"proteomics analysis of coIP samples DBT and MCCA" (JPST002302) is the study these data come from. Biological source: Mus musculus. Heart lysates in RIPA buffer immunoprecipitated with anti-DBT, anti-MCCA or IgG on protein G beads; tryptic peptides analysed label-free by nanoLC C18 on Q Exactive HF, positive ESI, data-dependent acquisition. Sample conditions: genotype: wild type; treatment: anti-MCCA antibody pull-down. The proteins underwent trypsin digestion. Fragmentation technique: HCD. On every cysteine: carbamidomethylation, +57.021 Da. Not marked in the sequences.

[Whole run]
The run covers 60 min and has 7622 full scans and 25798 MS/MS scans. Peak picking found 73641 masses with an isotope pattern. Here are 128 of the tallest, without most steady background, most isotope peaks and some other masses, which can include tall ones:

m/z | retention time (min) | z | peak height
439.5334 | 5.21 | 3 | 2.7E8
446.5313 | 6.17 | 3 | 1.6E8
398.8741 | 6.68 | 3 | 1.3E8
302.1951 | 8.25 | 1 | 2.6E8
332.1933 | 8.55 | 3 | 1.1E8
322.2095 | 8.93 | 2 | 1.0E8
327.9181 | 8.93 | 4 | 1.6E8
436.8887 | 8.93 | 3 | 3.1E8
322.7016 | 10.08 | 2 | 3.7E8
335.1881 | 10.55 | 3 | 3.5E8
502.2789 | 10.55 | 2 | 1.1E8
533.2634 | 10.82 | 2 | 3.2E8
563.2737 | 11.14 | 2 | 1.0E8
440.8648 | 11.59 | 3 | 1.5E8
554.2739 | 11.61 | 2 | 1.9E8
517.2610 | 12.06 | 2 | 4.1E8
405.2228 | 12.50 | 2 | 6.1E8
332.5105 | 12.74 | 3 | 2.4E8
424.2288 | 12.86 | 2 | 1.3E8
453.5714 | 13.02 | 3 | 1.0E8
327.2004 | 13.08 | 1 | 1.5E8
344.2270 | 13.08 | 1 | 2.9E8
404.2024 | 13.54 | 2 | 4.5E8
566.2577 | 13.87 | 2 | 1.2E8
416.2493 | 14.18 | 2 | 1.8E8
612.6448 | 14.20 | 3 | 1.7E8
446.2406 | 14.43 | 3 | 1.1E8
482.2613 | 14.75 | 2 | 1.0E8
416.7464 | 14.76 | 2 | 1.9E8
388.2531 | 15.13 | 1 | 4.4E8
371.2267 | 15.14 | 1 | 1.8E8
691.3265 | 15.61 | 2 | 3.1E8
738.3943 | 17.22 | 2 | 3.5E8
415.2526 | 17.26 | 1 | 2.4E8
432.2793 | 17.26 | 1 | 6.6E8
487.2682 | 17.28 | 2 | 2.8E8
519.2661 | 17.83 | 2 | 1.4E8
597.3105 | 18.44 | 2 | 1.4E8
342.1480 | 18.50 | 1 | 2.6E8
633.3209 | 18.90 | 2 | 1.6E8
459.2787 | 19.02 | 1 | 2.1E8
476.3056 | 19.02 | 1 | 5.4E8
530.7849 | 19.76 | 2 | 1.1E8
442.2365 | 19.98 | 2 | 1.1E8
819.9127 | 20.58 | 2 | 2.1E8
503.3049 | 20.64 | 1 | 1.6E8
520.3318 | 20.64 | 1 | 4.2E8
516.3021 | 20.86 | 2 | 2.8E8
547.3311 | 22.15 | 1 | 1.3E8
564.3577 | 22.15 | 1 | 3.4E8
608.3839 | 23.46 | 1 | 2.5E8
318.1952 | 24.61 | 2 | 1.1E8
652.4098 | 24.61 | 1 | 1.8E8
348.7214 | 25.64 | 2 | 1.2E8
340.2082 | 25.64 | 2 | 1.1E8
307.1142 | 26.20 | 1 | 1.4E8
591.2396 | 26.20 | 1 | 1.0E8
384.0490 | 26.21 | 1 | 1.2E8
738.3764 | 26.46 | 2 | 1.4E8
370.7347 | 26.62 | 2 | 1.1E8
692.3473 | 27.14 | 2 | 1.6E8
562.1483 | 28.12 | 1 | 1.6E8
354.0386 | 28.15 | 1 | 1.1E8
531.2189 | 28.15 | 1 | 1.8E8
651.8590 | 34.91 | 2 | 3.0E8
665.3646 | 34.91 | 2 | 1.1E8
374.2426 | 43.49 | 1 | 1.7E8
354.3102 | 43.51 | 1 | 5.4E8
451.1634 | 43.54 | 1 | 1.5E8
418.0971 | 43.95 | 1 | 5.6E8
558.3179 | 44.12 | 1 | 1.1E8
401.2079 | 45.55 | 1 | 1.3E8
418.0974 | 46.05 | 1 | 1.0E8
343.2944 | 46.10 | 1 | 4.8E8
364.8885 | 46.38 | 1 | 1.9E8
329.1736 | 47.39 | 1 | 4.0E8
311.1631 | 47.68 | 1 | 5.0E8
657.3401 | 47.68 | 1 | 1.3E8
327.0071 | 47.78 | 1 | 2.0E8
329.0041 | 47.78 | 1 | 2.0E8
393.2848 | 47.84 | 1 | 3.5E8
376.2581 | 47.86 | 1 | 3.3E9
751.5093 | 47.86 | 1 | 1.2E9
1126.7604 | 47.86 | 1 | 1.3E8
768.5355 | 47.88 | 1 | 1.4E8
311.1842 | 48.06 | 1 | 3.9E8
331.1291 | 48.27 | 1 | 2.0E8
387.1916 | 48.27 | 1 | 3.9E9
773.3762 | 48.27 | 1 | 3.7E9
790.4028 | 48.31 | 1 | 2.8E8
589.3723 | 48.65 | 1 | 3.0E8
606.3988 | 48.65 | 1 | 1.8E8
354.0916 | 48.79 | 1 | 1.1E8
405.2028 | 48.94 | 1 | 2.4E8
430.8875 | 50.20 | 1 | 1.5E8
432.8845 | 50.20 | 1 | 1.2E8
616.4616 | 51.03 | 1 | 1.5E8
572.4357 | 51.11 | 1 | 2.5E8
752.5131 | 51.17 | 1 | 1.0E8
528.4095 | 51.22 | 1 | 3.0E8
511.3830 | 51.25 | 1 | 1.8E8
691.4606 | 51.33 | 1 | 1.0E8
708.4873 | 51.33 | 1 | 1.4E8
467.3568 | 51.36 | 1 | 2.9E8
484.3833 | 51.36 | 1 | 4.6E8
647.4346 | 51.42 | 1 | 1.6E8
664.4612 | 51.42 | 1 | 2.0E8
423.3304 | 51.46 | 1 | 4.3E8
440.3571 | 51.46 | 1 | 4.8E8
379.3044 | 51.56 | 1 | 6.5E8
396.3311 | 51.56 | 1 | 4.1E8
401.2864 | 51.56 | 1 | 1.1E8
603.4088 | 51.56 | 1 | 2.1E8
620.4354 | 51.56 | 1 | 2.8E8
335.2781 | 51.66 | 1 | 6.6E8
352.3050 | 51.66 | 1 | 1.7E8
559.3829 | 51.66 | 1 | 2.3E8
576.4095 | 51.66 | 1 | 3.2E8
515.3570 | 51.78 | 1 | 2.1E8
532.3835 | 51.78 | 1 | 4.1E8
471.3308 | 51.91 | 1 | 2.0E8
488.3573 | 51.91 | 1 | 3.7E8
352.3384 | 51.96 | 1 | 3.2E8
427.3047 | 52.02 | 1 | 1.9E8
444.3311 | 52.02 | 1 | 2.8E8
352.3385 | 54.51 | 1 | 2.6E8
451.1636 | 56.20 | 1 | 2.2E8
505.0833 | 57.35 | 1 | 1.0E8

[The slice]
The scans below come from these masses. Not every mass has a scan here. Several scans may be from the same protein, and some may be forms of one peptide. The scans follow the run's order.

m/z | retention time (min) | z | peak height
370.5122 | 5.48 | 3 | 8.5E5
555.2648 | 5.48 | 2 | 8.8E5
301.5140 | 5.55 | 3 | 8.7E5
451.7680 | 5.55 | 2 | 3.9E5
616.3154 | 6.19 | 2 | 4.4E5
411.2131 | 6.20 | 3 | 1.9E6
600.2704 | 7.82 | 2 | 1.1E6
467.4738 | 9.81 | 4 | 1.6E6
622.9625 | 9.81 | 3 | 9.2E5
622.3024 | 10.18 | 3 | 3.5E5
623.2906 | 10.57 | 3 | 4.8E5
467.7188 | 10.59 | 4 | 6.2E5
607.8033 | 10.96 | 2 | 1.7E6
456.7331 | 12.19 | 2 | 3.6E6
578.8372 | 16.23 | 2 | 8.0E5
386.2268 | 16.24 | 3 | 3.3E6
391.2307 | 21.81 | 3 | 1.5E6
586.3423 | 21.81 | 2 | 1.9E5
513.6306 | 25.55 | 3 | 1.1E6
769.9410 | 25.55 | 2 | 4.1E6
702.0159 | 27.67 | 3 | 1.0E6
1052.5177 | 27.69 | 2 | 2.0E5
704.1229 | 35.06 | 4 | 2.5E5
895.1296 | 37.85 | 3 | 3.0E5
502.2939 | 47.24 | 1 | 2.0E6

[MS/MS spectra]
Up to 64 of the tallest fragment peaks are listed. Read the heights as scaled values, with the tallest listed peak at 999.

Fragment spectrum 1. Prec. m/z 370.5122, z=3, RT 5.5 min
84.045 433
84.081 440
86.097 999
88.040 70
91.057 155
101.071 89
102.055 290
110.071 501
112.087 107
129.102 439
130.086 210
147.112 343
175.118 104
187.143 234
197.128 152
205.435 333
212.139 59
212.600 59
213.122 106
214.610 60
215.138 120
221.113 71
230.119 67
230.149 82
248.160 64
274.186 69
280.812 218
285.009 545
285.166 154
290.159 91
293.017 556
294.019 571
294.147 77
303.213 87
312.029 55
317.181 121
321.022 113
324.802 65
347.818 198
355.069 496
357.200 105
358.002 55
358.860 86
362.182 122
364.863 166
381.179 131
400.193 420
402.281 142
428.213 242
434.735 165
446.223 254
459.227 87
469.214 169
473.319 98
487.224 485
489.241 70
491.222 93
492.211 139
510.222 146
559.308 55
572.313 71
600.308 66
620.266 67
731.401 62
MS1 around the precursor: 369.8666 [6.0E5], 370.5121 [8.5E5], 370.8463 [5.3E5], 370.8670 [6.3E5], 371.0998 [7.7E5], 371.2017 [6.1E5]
Leading candidate: RQDSLESM[Oxidation]K (0.99)
From: Desmoplakin (Dsp, E9Q557)
Explained peaks: 84.045: immonium E-H2O; 84.081: immonium K-NH3; 86.097: immonium L/I; 88.040: immonium D; 101.071: immonium Q; 102.055: immonium E; 112.087: immonium R-NH3; 129.102: y1-H2O; 130.086: y1-NH3; 147.112: y1; 230.149: y2-CH4SO; 285.166: b2; 294.147: y2; 317.181: y3-CH4SO; 381.179: y3; 400.193: b3; 446.223: y4-CH4SO; 459.227: a4; 469.214: b4-H2O; 487.224: b4; 492.211: y4-H2O; 510.222: y4; 559.308: y5-CH4SO; 572.313: a5; 600.308: b5

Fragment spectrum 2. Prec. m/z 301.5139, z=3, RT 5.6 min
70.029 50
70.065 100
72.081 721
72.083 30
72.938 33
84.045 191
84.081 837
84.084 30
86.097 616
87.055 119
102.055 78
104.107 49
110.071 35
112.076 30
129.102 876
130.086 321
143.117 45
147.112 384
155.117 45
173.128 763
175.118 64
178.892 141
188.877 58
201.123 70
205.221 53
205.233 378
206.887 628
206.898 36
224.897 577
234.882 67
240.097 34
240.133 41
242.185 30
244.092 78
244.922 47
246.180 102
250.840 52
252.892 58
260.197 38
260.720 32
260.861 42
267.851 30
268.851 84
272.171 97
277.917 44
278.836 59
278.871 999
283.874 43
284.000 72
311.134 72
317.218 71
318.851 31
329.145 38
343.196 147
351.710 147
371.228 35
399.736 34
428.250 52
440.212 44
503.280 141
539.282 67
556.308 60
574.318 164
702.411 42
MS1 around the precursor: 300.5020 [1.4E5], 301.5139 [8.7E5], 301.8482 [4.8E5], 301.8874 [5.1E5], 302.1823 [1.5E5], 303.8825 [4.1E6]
Leading candidate: SLKEQAVK (0.98)
From: Desmoplakin (Dsp, E9Q557)
Explained peaks: 72.081: immonium V; 84.045: immonium E-H2O; 84.081: immonium K-NH3; 86.097: immonium L/I; 102.055: immonium E; 129.102: y1-H2O; 130.086: y1-NH3; 147.112: y1; 173.128: a2; 201.123: b2; 246.180: y2; 311.134: internal-EQA-H2O; 317.218: y3; 329.145: internal-EQA; 343.196: y6-NH3^2; 351.710: y6^2; 371.228: internal-LKE; 399.736: y7-NH3^2; 428.250: y4-NH3; 556.308: y5-H2O; 574.318: y5; 702.411: y6

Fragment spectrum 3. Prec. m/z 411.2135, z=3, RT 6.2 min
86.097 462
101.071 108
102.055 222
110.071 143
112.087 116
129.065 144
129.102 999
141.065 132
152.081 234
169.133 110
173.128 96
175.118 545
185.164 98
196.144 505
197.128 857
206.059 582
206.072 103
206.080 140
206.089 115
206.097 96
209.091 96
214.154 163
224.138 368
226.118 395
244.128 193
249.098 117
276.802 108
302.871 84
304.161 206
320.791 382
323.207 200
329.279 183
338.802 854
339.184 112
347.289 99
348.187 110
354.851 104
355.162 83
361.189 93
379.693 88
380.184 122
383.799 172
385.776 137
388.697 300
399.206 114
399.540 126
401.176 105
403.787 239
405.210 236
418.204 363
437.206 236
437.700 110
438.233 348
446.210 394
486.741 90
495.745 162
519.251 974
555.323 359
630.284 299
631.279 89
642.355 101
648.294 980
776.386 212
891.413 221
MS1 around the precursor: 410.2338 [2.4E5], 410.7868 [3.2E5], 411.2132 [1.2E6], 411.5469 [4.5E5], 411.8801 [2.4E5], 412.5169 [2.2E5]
Leading candidate: QLVDKETNER (0.99)
From: Desmoplakin (Dsp, E9Q557)
Explained peaks: 86.097: immonium L/I; 101.071: a1; 102.055: immonium E; 112.087: immonium R-NH3; 175.118: y1; 214.154: a2; 224.138: b2-H2O; 244.128: internal-DK; 304.161: y2; 323.207: b3-H2O; 348.187: b6-H2O^2; 379.693: y6-H2O^2; 380.184: y6-NH3^2; 388.697: y6^2; 399.206: b7-NH3^2; 401.176: y3-NH3; 405.210: prec-H2O^3; 418.204: y3; 437.206: y7-H2O^2; 437.700: y7-NH3^2; 438.233: b4-H2O; 446.210: y7^2; 486.741: y8-H2O^2; 495.745: y8^2; 519.251: y4; 630.284: y5-H2O; 648.294: y5; 776.386: y6; 891.413: y7

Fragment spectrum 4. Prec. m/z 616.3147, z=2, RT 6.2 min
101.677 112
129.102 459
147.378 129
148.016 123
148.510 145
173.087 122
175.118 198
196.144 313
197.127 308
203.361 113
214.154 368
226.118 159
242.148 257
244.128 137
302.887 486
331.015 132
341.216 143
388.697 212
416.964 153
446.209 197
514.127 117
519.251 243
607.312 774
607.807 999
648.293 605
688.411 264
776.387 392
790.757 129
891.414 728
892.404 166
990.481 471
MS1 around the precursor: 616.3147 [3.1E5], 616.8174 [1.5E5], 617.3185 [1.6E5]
The same neutral mass as scan 3, in a different charge state and at about the same time. The peaks in common include scan 3's y1, y4, y5, y6, y6^2, y7 and y7^2.
Leading candidate: QLVDKETNER (0.99)
From: Desmoplakin (Dsp, E9Q557)
Explained peaks: 175.118: y1; 214.154: a2; 242.148: b2; 244.128: internal-DK; 341.216: b3; 388.697: y6^2; 446.209: y7^2; 519.251: y4; 607.312: prec-H2O^2; 607.807: prec-NH3^2; 648.293: y5; 776.387: y6; 891.414: y7; 990.481: y8

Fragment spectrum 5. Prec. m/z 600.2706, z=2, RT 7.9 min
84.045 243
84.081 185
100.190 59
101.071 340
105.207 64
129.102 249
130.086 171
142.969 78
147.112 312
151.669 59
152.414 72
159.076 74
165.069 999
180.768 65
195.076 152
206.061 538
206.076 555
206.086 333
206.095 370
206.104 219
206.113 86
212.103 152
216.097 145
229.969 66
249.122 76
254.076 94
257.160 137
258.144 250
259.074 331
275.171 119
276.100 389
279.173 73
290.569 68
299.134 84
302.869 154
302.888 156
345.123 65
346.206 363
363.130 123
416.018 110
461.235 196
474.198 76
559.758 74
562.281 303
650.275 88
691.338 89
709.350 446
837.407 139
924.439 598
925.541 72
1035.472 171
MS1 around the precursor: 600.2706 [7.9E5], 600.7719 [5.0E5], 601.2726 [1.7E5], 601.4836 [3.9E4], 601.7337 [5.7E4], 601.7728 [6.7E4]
Leading candidate: M[Oxidation]QSQFTDAQK (0.99)
From: Desmoplakin (Dsp, E9Q557)
Explained peaks: 84.045: immonium Q-NH3; 84.081: immonium K-NH3; 101.071: immonium Q; 129.102: y1-H2O; 130.086: y1-NH3; 147.112: y1; 212.103: b2-CH4SO; 257.160: y2-H2O; 258.144: y2-NH3; 259.074: b2-NH3; 275.171: y2; 276.100: b2; 299.134: b3-CH4SO; 345.123: b3-H2O; 346.206: y3; 363.130: b3; 461.235: y4; 562.281: y5; 691.338: y6-H2O; 709.350: y6; 837.407: y7; 924.439: y8; 1035.472: y9-NH3

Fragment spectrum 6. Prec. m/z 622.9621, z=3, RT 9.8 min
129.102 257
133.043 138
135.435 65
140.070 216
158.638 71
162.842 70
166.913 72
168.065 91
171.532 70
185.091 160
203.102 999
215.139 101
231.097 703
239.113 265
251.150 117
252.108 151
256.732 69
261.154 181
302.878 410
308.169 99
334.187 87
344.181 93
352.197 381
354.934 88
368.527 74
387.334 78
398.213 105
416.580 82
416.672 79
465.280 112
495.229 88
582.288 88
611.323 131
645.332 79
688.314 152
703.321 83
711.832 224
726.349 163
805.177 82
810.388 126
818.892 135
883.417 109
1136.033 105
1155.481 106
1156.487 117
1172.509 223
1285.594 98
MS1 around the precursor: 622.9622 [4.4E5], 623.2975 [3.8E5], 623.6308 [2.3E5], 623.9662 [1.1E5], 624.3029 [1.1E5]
Leading candidate: TEITHLGTCQDVNHNK (0.99)
From: Desmoplakin (Dsp, E9Q557)
Explained peaks: 129.102: y1-H2O; 133.043: immonium C(cam); 203.102: a2; 215.139: internal-IT; 231.097: b2; 239.113: internal-TH; 251.150: internal-HL; 252.108: internal-NH; 261.154: y2; 308.169: internal-HLG; 334.187: internal-ITH-H2O; 344.181: b3; 352.197: internal-ITH; 398.213: y3; 465.280: internal-ITHL; 495.229: y4-NH3; 582.288: b5; 611.323: y5; 703.321: y12-NH3^2; 711.832: y12^2; 726.349: y6; 810.388: y14-NH3^2; 818.892: y14^2; 883.417: y15^2; 1155.481: y10-NH3; 1156.487: y10-NH3 13C; 1172.509: y10; 1285.594: y11

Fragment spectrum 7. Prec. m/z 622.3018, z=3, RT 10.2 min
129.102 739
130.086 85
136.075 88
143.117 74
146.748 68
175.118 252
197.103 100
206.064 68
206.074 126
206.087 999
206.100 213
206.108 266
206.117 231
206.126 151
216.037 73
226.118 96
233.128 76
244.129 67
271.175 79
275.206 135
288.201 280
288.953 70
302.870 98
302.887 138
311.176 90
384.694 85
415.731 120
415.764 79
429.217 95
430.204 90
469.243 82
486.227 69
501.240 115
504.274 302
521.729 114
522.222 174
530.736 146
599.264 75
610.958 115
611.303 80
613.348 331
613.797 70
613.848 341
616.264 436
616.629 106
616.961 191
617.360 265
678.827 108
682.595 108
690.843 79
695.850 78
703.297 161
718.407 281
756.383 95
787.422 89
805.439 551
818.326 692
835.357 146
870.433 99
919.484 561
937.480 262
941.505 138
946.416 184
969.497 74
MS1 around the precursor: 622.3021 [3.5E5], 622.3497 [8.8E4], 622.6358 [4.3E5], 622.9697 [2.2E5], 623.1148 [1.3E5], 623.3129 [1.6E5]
Leading candidate: GRSEADSDKNSTISELR (0.99)
From: Desmoplakin (Dsp, E9Q557)
Explained peaks: 175.118: y1; 197.103: b2-NH3; 244.129: y4-NH3^2; 271.175: y2-NH3; 288.201: y2; 430.204: b4; 501.240: b5; 504.274: y4; 521.729: b10-H2O^2; 522.222: b10-NH3^2; 530.736: b10^2; 616.264: b6; 616.629: prec-NH3^3; 616.961: prec-NH3^3 13C; 617.360: y5; 703.297: b7; 718.407: y6; 787.422: y7-H2O; 805.439: y7; 818.326: b8; 919.484: y8; 946.416: b9

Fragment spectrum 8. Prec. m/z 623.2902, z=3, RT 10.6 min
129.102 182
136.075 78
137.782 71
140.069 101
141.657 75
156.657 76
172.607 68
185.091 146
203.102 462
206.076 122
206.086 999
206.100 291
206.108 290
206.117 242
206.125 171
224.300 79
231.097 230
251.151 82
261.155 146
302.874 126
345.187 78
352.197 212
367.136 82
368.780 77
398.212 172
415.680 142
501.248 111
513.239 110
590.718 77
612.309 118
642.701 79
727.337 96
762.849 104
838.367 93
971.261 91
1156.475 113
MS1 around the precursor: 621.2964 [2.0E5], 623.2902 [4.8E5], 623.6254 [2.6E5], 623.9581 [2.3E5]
Relative to scan 6, this peptide measures about 0.98 Da heavier. Shared peaks include that scan's b2, y2 and y3. Shifted by that mass: that scan's y5 to 612.309, y6 to 727.337.
Leading candidate: TEITHLGTCQDVN[Deamidated]HNK (0.90)
From: Desmoplakin (Dsp, E9Q557)
Explained peaks: 129.102: y1-H2O; 203.102: a2; 231.097: b2; 261.155: y2; 352.197: internal-ITH; 367.136: internal-N[Deamidated]HN; 398.212: y3; 513.239: y4; 612.309: y5; 727.337: y6; 762.849: y13^2; 838.367: y7-NH3

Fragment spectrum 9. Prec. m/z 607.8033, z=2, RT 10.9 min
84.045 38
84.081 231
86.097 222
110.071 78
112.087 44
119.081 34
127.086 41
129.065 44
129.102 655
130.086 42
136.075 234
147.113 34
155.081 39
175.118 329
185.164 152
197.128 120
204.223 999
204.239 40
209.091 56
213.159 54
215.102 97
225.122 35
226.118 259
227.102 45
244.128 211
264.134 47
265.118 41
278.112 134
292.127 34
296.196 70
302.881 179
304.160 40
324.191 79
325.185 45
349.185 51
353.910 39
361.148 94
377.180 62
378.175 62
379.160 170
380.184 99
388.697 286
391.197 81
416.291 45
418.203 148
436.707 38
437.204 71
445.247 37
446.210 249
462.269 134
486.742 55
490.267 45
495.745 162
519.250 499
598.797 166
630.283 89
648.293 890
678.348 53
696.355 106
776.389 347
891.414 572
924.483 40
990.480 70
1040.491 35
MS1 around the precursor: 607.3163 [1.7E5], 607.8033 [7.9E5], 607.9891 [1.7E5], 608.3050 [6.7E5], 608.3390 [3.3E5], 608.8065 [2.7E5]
Relative to scan 4, the neutral mass is about 17.02 Da lighter. The peaks in common include scan 4's y1, y4, y5, y6, y6^2, y7, y7^2 and y8. Shifted by that mass: scan 4's b2 to 225.122, b3 to 324.191.
Leading candidate: [Gln->pyro-Glu]-QLVDKETNER (0.99)
From: Desmoplakin (Dsp, E9Q557)
Explained peaks: 84.045: a1; 84.081: immonium K-NH3; 86.097: immonium L/I; 112.087: immonium R-NH3; 175.118: y1; 185.164: internal-LV-CO; 197.128: a2; 213.159: internal-LV; 215.102: internal-VD; 225.122: b2; 244.128: internal-DK; 296.196: a3; 304.160: y2; 324.191: b3; 380.184: y6-NH3^2; 388.697: y6^2; 418.203: y3; 437.204: y7-H2O^2; 446.210: y7^2; 486.742: y8-H2O^2; 495.745: y8^2; 519.250: y4; 598.797: prec-H2O^2; 630.283: y5-H2O; 648.293: y5; 678.348: b6-H2O; 696.355: b6; 776.389: y6; 891.414: y7; 990.480: y8; 1040.491: b9

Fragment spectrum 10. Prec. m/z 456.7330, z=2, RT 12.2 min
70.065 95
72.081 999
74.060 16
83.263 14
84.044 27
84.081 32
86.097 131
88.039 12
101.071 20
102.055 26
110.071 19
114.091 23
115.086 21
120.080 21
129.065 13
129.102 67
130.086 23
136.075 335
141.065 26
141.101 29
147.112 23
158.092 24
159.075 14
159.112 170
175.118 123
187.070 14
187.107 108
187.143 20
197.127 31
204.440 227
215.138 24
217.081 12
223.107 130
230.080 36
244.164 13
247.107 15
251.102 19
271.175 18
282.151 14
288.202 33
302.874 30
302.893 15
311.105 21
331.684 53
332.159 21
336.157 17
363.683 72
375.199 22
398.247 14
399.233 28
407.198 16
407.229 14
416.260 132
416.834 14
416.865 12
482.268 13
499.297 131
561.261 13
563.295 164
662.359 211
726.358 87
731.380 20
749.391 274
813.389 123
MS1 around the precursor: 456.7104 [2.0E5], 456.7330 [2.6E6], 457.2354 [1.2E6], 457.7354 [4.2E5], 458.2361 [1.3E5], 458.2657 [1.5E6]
Leading candidate: VSYM[Oxidation]QLR (0.99)
From: Desmoplakin (Dsp, E9Q557)
Explained peaks: 72.081: immonium V; 84.044: immonium Q-NH3; 86.097: immonium L/I; 101.071: immonium Q; 136.075: immonium Y; 158.092: y1-NH3; 159.112: a2; 175.118: y1; 187.107: b2; 223.107: internal-SY-CO; 251.102: internal-SY; 271.175: y2-NH3; 282.151: y4^2; 288.202: y2; 311.105: internal-YM[Oxidation]; 331.684: y5-CH4SO^2; 332.159: b3-H2O; 363.683: y5^2; 375.199: y6-CH4SO^2; 398.247: y3-H2O; 399.233: y3-NH3; 407.198: y6^2; 416.260: y3; 499.297: y4-CH4SO; 561.261: b5-CH4SO; 563.295: y4; 662.359: y5-CH4SO; 726.358: y5; 749.391: y6-CH4SO; 813.389: y6

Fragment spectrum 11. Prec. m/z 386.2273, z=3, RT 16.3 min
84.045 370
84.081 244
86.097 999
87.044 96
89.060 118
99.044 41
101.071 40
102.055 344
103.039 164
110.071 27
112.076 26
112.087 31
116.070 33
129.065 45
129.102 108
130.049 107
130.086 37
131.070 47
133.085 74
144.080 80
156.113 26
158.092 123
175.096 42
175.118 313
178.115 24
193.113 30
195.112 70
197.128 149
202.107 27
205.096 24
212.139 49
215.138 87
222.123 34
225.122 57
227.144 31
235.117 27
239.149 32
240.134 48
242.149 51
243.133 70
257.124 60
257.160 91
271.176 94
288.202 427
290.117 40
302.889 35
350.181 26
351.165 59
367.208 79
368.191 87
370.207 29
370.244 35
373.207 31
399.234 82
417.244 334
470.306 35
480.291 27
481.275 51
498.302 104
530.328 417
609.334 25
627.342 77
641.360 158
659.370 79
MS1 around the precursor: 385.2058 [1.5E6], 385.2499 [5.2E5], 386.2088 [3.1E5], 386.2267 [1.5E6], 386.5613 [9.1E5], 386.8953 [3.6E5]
Leading candidate: KQQLEIELR (0.99)
From: Desmoplakin (Dsp, E9Q557)
Explained peaks: 84.045: immonium E-H2O; 84.081: immonium K-NH3; 86.097: immonium L/I; 101.071: immonium Q; 102.055: immonium E; 112.087: immonium R-NH3; 158.092: y1-NH3; 175.118: y1; 193.113: b3^2; 215.138: internal-LE-CO; 225.122: internal-LE-H2O; 239.149: b2-H2O; 240.134: b2-NH3; 242.149: internal-QL; 243.133: internal-LE; 257.124: internal-QQ; 257.160: b2; 271.176: y2-NH3; 288.202: y2; 367.208: b3-H2O; 368.191: b3-NH3; 370.207: internal-QQL; 399.234: y3-H2O; 417.244: y3; 470.306: a4; 480.291: b4-H2O; 481.275: b4-NH3; 498.302: b4; 530.328: y4; 609.334: b5-H2O; 627.342: b5; 641.360: y5-H2O; 659.370: y5

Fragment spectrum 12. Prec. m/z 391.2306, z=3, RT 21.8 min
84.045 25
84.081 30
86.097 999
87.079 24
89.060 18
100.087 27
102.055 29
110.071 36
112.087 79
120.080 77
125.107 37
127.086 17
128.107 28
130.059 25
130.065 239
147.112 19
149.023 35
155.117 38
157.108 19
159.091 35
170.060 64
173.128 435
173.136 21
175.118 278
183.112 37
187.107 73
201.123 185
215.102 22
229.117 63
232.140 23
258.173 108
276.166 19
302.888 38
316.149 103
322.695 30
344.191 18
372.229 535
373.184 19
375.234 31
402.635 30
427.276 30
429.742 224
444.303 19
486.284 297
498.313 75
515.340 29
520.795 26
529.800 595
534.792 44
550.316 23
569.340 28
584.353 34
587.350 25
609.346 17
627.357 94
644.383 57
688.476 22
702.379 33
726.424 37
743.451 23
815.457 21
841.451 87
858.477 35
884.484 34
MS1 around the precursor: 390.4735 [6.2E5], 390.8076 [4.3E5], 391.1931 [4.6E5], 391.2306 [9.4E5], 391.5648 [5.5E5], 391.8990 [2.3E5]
Leading candidate: LSLDVEALRR (0.99)
From: Desmoplakin (Dsp, E9Q557)
Explained peaks: 84.045: immonium E-H2O; 86.097: immonium L/I; 102.055: immonium E; 112.087: immonium R-NH3; 157.108: y1-H2O; 173.128: a2; 175.118: y1; 183.112: b2-H2O; 187.107: internal-DV-CO; 201.123: b2; 215.102: internal-DV; 229.117: internal-LD; 258.173: y4^2; 316.149: internal-SLD; 322.695: y5^2; 372.229: y6^2; 427.276: y3-NH3; 429.742: y7^2; 444.303: y3; 486.284: y8^2; 498.313: y4-NH3; 515.340: y4; 520.795: y9-H2O^2; 529.800: y9^2; 627.357: y5-NH3; 644.383: y5; 726.424: y6-NH3; 743.451: y6; 858.477: y7

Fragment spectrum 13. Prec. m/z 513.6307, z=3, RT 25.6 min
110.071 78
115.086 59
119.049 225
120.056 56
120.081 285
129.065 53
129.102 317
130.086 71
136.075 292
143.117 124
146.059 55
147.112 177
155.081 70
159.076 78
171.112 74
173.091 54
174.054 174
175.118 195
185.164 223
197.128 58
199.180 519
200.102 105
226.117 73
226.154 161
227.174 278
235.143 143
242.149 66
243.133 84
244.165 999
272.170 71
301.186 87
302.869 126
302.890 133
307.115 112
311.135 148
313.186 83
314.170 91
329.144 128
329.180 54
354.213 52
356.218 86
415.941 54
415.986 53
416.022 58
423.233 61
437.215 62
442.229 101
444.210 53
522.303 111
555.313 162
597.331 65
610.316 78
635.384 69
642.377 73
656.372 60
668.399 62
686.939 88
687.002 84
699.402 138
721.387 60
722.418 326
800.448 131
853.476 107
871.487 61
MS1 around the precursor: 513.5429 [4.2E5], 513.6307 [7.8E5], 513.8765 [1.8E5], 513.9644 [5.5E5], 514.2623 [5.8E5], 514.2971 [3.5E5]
Leading candidate: LLEAQIATGGIIDPK (0.99)
From: Desmoplakin (Dsp, E9Q557)
Explained peaks: 129.102: y1-H2O; 130.086: y1-NH3; 147.112: y1; 199.180: a2; 226.154: y2-H2O; 227.174: b2; 244.165: y2; 311.135: internal-EAQ-H2O; 313.186: internal-AQI; 314.170: internal-LEA; 329.144: internal-EAQ; 329.180: internal-TGGI; 356.218: b3; 442.229: internal-LEAQ; 555.313: b5; 642.377: y6; 668.399: b6; 699.402: y7; 800.448: y8; 853.476: y9-H2O; 871.487: y9

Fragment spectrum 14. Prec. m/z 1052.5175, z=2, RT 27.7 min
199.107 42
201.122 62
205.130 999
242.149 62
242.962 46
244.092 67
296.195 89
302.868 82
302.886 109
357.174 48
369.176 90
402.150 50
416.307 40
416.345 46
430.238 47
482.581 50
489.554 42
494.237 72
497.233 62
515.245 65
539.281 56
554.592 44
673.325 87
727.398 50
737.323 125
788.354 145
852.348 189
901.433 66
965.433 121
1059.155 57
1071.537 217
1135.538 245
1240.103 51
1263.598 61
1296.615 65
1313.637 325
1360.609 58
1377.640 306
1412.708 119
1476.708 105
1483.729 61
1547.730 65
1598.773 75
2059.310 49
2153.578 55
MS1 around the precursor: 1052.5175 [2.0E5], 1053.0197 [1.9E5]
Leading candidate: LSLQDAVNQGLIDQDM[Oxidation]ATR (0.99)
From: Desmoplakin (Dsp, E9Q557)
Explained peaks: 201.122: b2; 296.195: b3-H2O; 357.174: internal-LQD; 430.238: y4-CH4SO; 494.237: y4; 539.281: b5-H2O; 673.325: y6-CH4SO; 727.398: b7; 737.323: y6; 788.354: y7-CH4SO; 852.348: y7; 901.433: y8-CH4SO; 965.433: y8; 1071.537: y10-CH4SO; 1135.538: y10; 1263.598: y11; 1313.637: y12-CH4SO; 1360.609: y12-NH3; 1377.640: y12; 1412.708: y13-CH4SO; 1476.708: y13; 1598.773: y15-CH4SO

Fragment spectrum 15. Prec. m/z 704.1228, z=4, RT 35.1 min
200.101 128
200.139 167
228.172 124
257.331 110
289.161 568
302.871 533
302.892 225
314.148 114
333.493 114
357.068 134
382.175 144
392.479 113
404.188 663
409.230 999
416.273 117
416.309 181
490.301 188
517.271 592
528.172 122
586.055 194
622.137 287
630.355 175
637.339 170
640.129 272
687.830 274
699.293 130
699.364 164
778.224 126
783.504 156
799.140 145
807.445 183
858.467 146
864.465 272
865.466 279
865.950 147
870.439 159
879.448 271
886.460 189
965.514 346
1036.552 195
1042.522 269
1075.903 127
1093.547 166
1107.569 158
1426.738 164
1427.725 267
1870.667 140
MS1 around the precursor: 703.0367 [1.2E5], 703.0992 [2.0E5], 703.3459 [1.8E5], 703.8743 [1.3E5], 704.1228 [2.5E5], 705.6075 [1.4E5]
Leading candidate: KFITPESTVM[Oxidation]LLEAQAATGGIIDPHR selected as M+2 (0.90)
From: Desmoplakin (Dsp, E9Q557)
Explained peaks: 409.230: y3; 490.301: b4; 637.339: y5; 699.364: y20^3; 807.445: y7; 864.465: y8; 865.466: y8 13C; 886.460: b8-H2O; 965.514: y9; 1036.552: y10

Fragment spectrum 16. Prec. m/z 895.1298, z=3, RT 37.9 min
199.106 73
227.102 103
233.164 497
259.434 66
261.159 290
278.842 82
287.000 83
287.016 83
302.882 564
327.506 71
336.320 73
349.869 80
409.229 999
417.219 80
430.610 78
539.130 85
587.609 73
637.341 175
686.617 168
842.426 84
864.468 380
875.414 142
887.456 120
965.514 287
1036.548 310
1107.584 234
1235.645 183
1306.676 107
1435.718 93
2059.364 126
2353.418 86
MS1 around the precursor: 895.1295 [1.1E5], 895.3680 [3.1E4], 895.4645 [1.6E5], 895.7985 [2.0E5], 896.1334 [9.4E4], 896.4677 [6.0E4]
Leading candidate: FITPESTVM[Oxidation]LLEAQAATGGIIDPHR (0.90)
From: Desmoplakin (Dsp, E9Q557)
Explained peaks: 199.106: internal-TP; 227.102: internal-PE; 233.164: a2; 261.159: b2; 409.229: y3; 637.341: y5; 864.468: y8; 965.514: y9; 1036.548: y10; 1107.584: y11; 1235.645: y12; 1306.676: y13; 1435.718: y14

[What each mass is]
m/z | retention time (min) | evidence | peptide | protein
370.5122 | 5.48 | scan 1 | RQDSLESM[Oxidation]K | Dsp
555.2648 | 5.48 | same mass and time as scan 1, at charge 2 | RQDSLESM[Oxidation]K | Dsp
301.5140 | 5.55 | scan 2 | SLKEQAVK | Dsp
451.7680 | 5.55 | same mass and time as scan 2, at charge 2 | SLKEQAVK | Dsp
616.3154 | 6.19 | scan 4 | QLVDKETNER | Dsp
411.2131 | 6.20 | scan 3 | QLVDKETNER | Dsp
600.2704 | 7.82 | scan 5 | M[Oxidation]QSQFTDAQK | Dsp
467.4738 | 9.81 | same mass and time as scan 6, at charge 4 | TEITHLGTCQDVNHNK | Dsp
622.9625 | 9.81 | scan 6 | TEITHLGTCQDVNHNK | Dsp
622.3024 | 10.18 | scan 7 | GRSEADSDKNSTISELR | Dsp
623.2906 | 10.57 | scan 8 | TEITHLGTCQDVN[Deamidated]HNK | Dsp
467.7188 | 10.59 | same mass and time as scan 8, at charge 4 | TEITHLGTCQDVN[Deamidated]HNK | Dsp
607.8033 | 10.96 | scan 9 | [Gln->pyro-Glu]-QLVDKETNER | Dsp
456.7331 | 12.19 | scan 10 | VSYM[Oxidation]QLR | Dsp
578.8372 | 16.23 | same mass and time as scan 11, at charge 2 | KQQLEIELR | Dsp
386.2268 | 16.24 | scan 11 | KQQLEIELR | Dsp
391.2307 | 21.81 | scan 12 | LSLDVEALRR | Dsp
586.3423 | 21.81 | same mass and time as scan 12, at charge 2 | LSLDVEALRR | Dsp
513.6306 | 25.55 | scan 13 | LLEAQIATGGIIDPK | Dsp
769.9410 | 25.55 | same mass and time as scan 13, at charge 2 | LLEAQIATGGIIDPK | Dsp
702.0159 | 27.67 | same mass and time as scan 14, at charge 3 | LSLQDAVNQGLIDQDM[Oxidation]ATR | Dsp
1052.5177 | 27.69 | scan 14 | LSLQDAVNQGLIDQDM[Oxidation]ATR | Dsp
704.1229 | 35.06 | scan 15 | KFITPESTVM[Oxidation]LLEAQAATGGIIDPHR selected as M+2 | Dsp
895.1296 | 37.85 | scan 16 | FITPESTVM[Oxidation]LLEAQAATGGIIDPHR | Dsp
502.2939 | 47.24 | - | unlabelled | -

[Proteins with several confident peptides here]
- Scans 1, 2, 3, 4, 5, 6, 7, 8, 9, 10, 11, 12, 13, 14, 15 and 16: 13 peptides of Desmoplakin (Dsp, E9Q557). These scans cover residues 620-629, 650-665, 920-928, 1456-1464, 1500-1509, 1616-1623, 1669-1678, 1749-1765, 2050-2075, 2193-2199, 2379-2393 and 2681-2699 of its 2883 residues.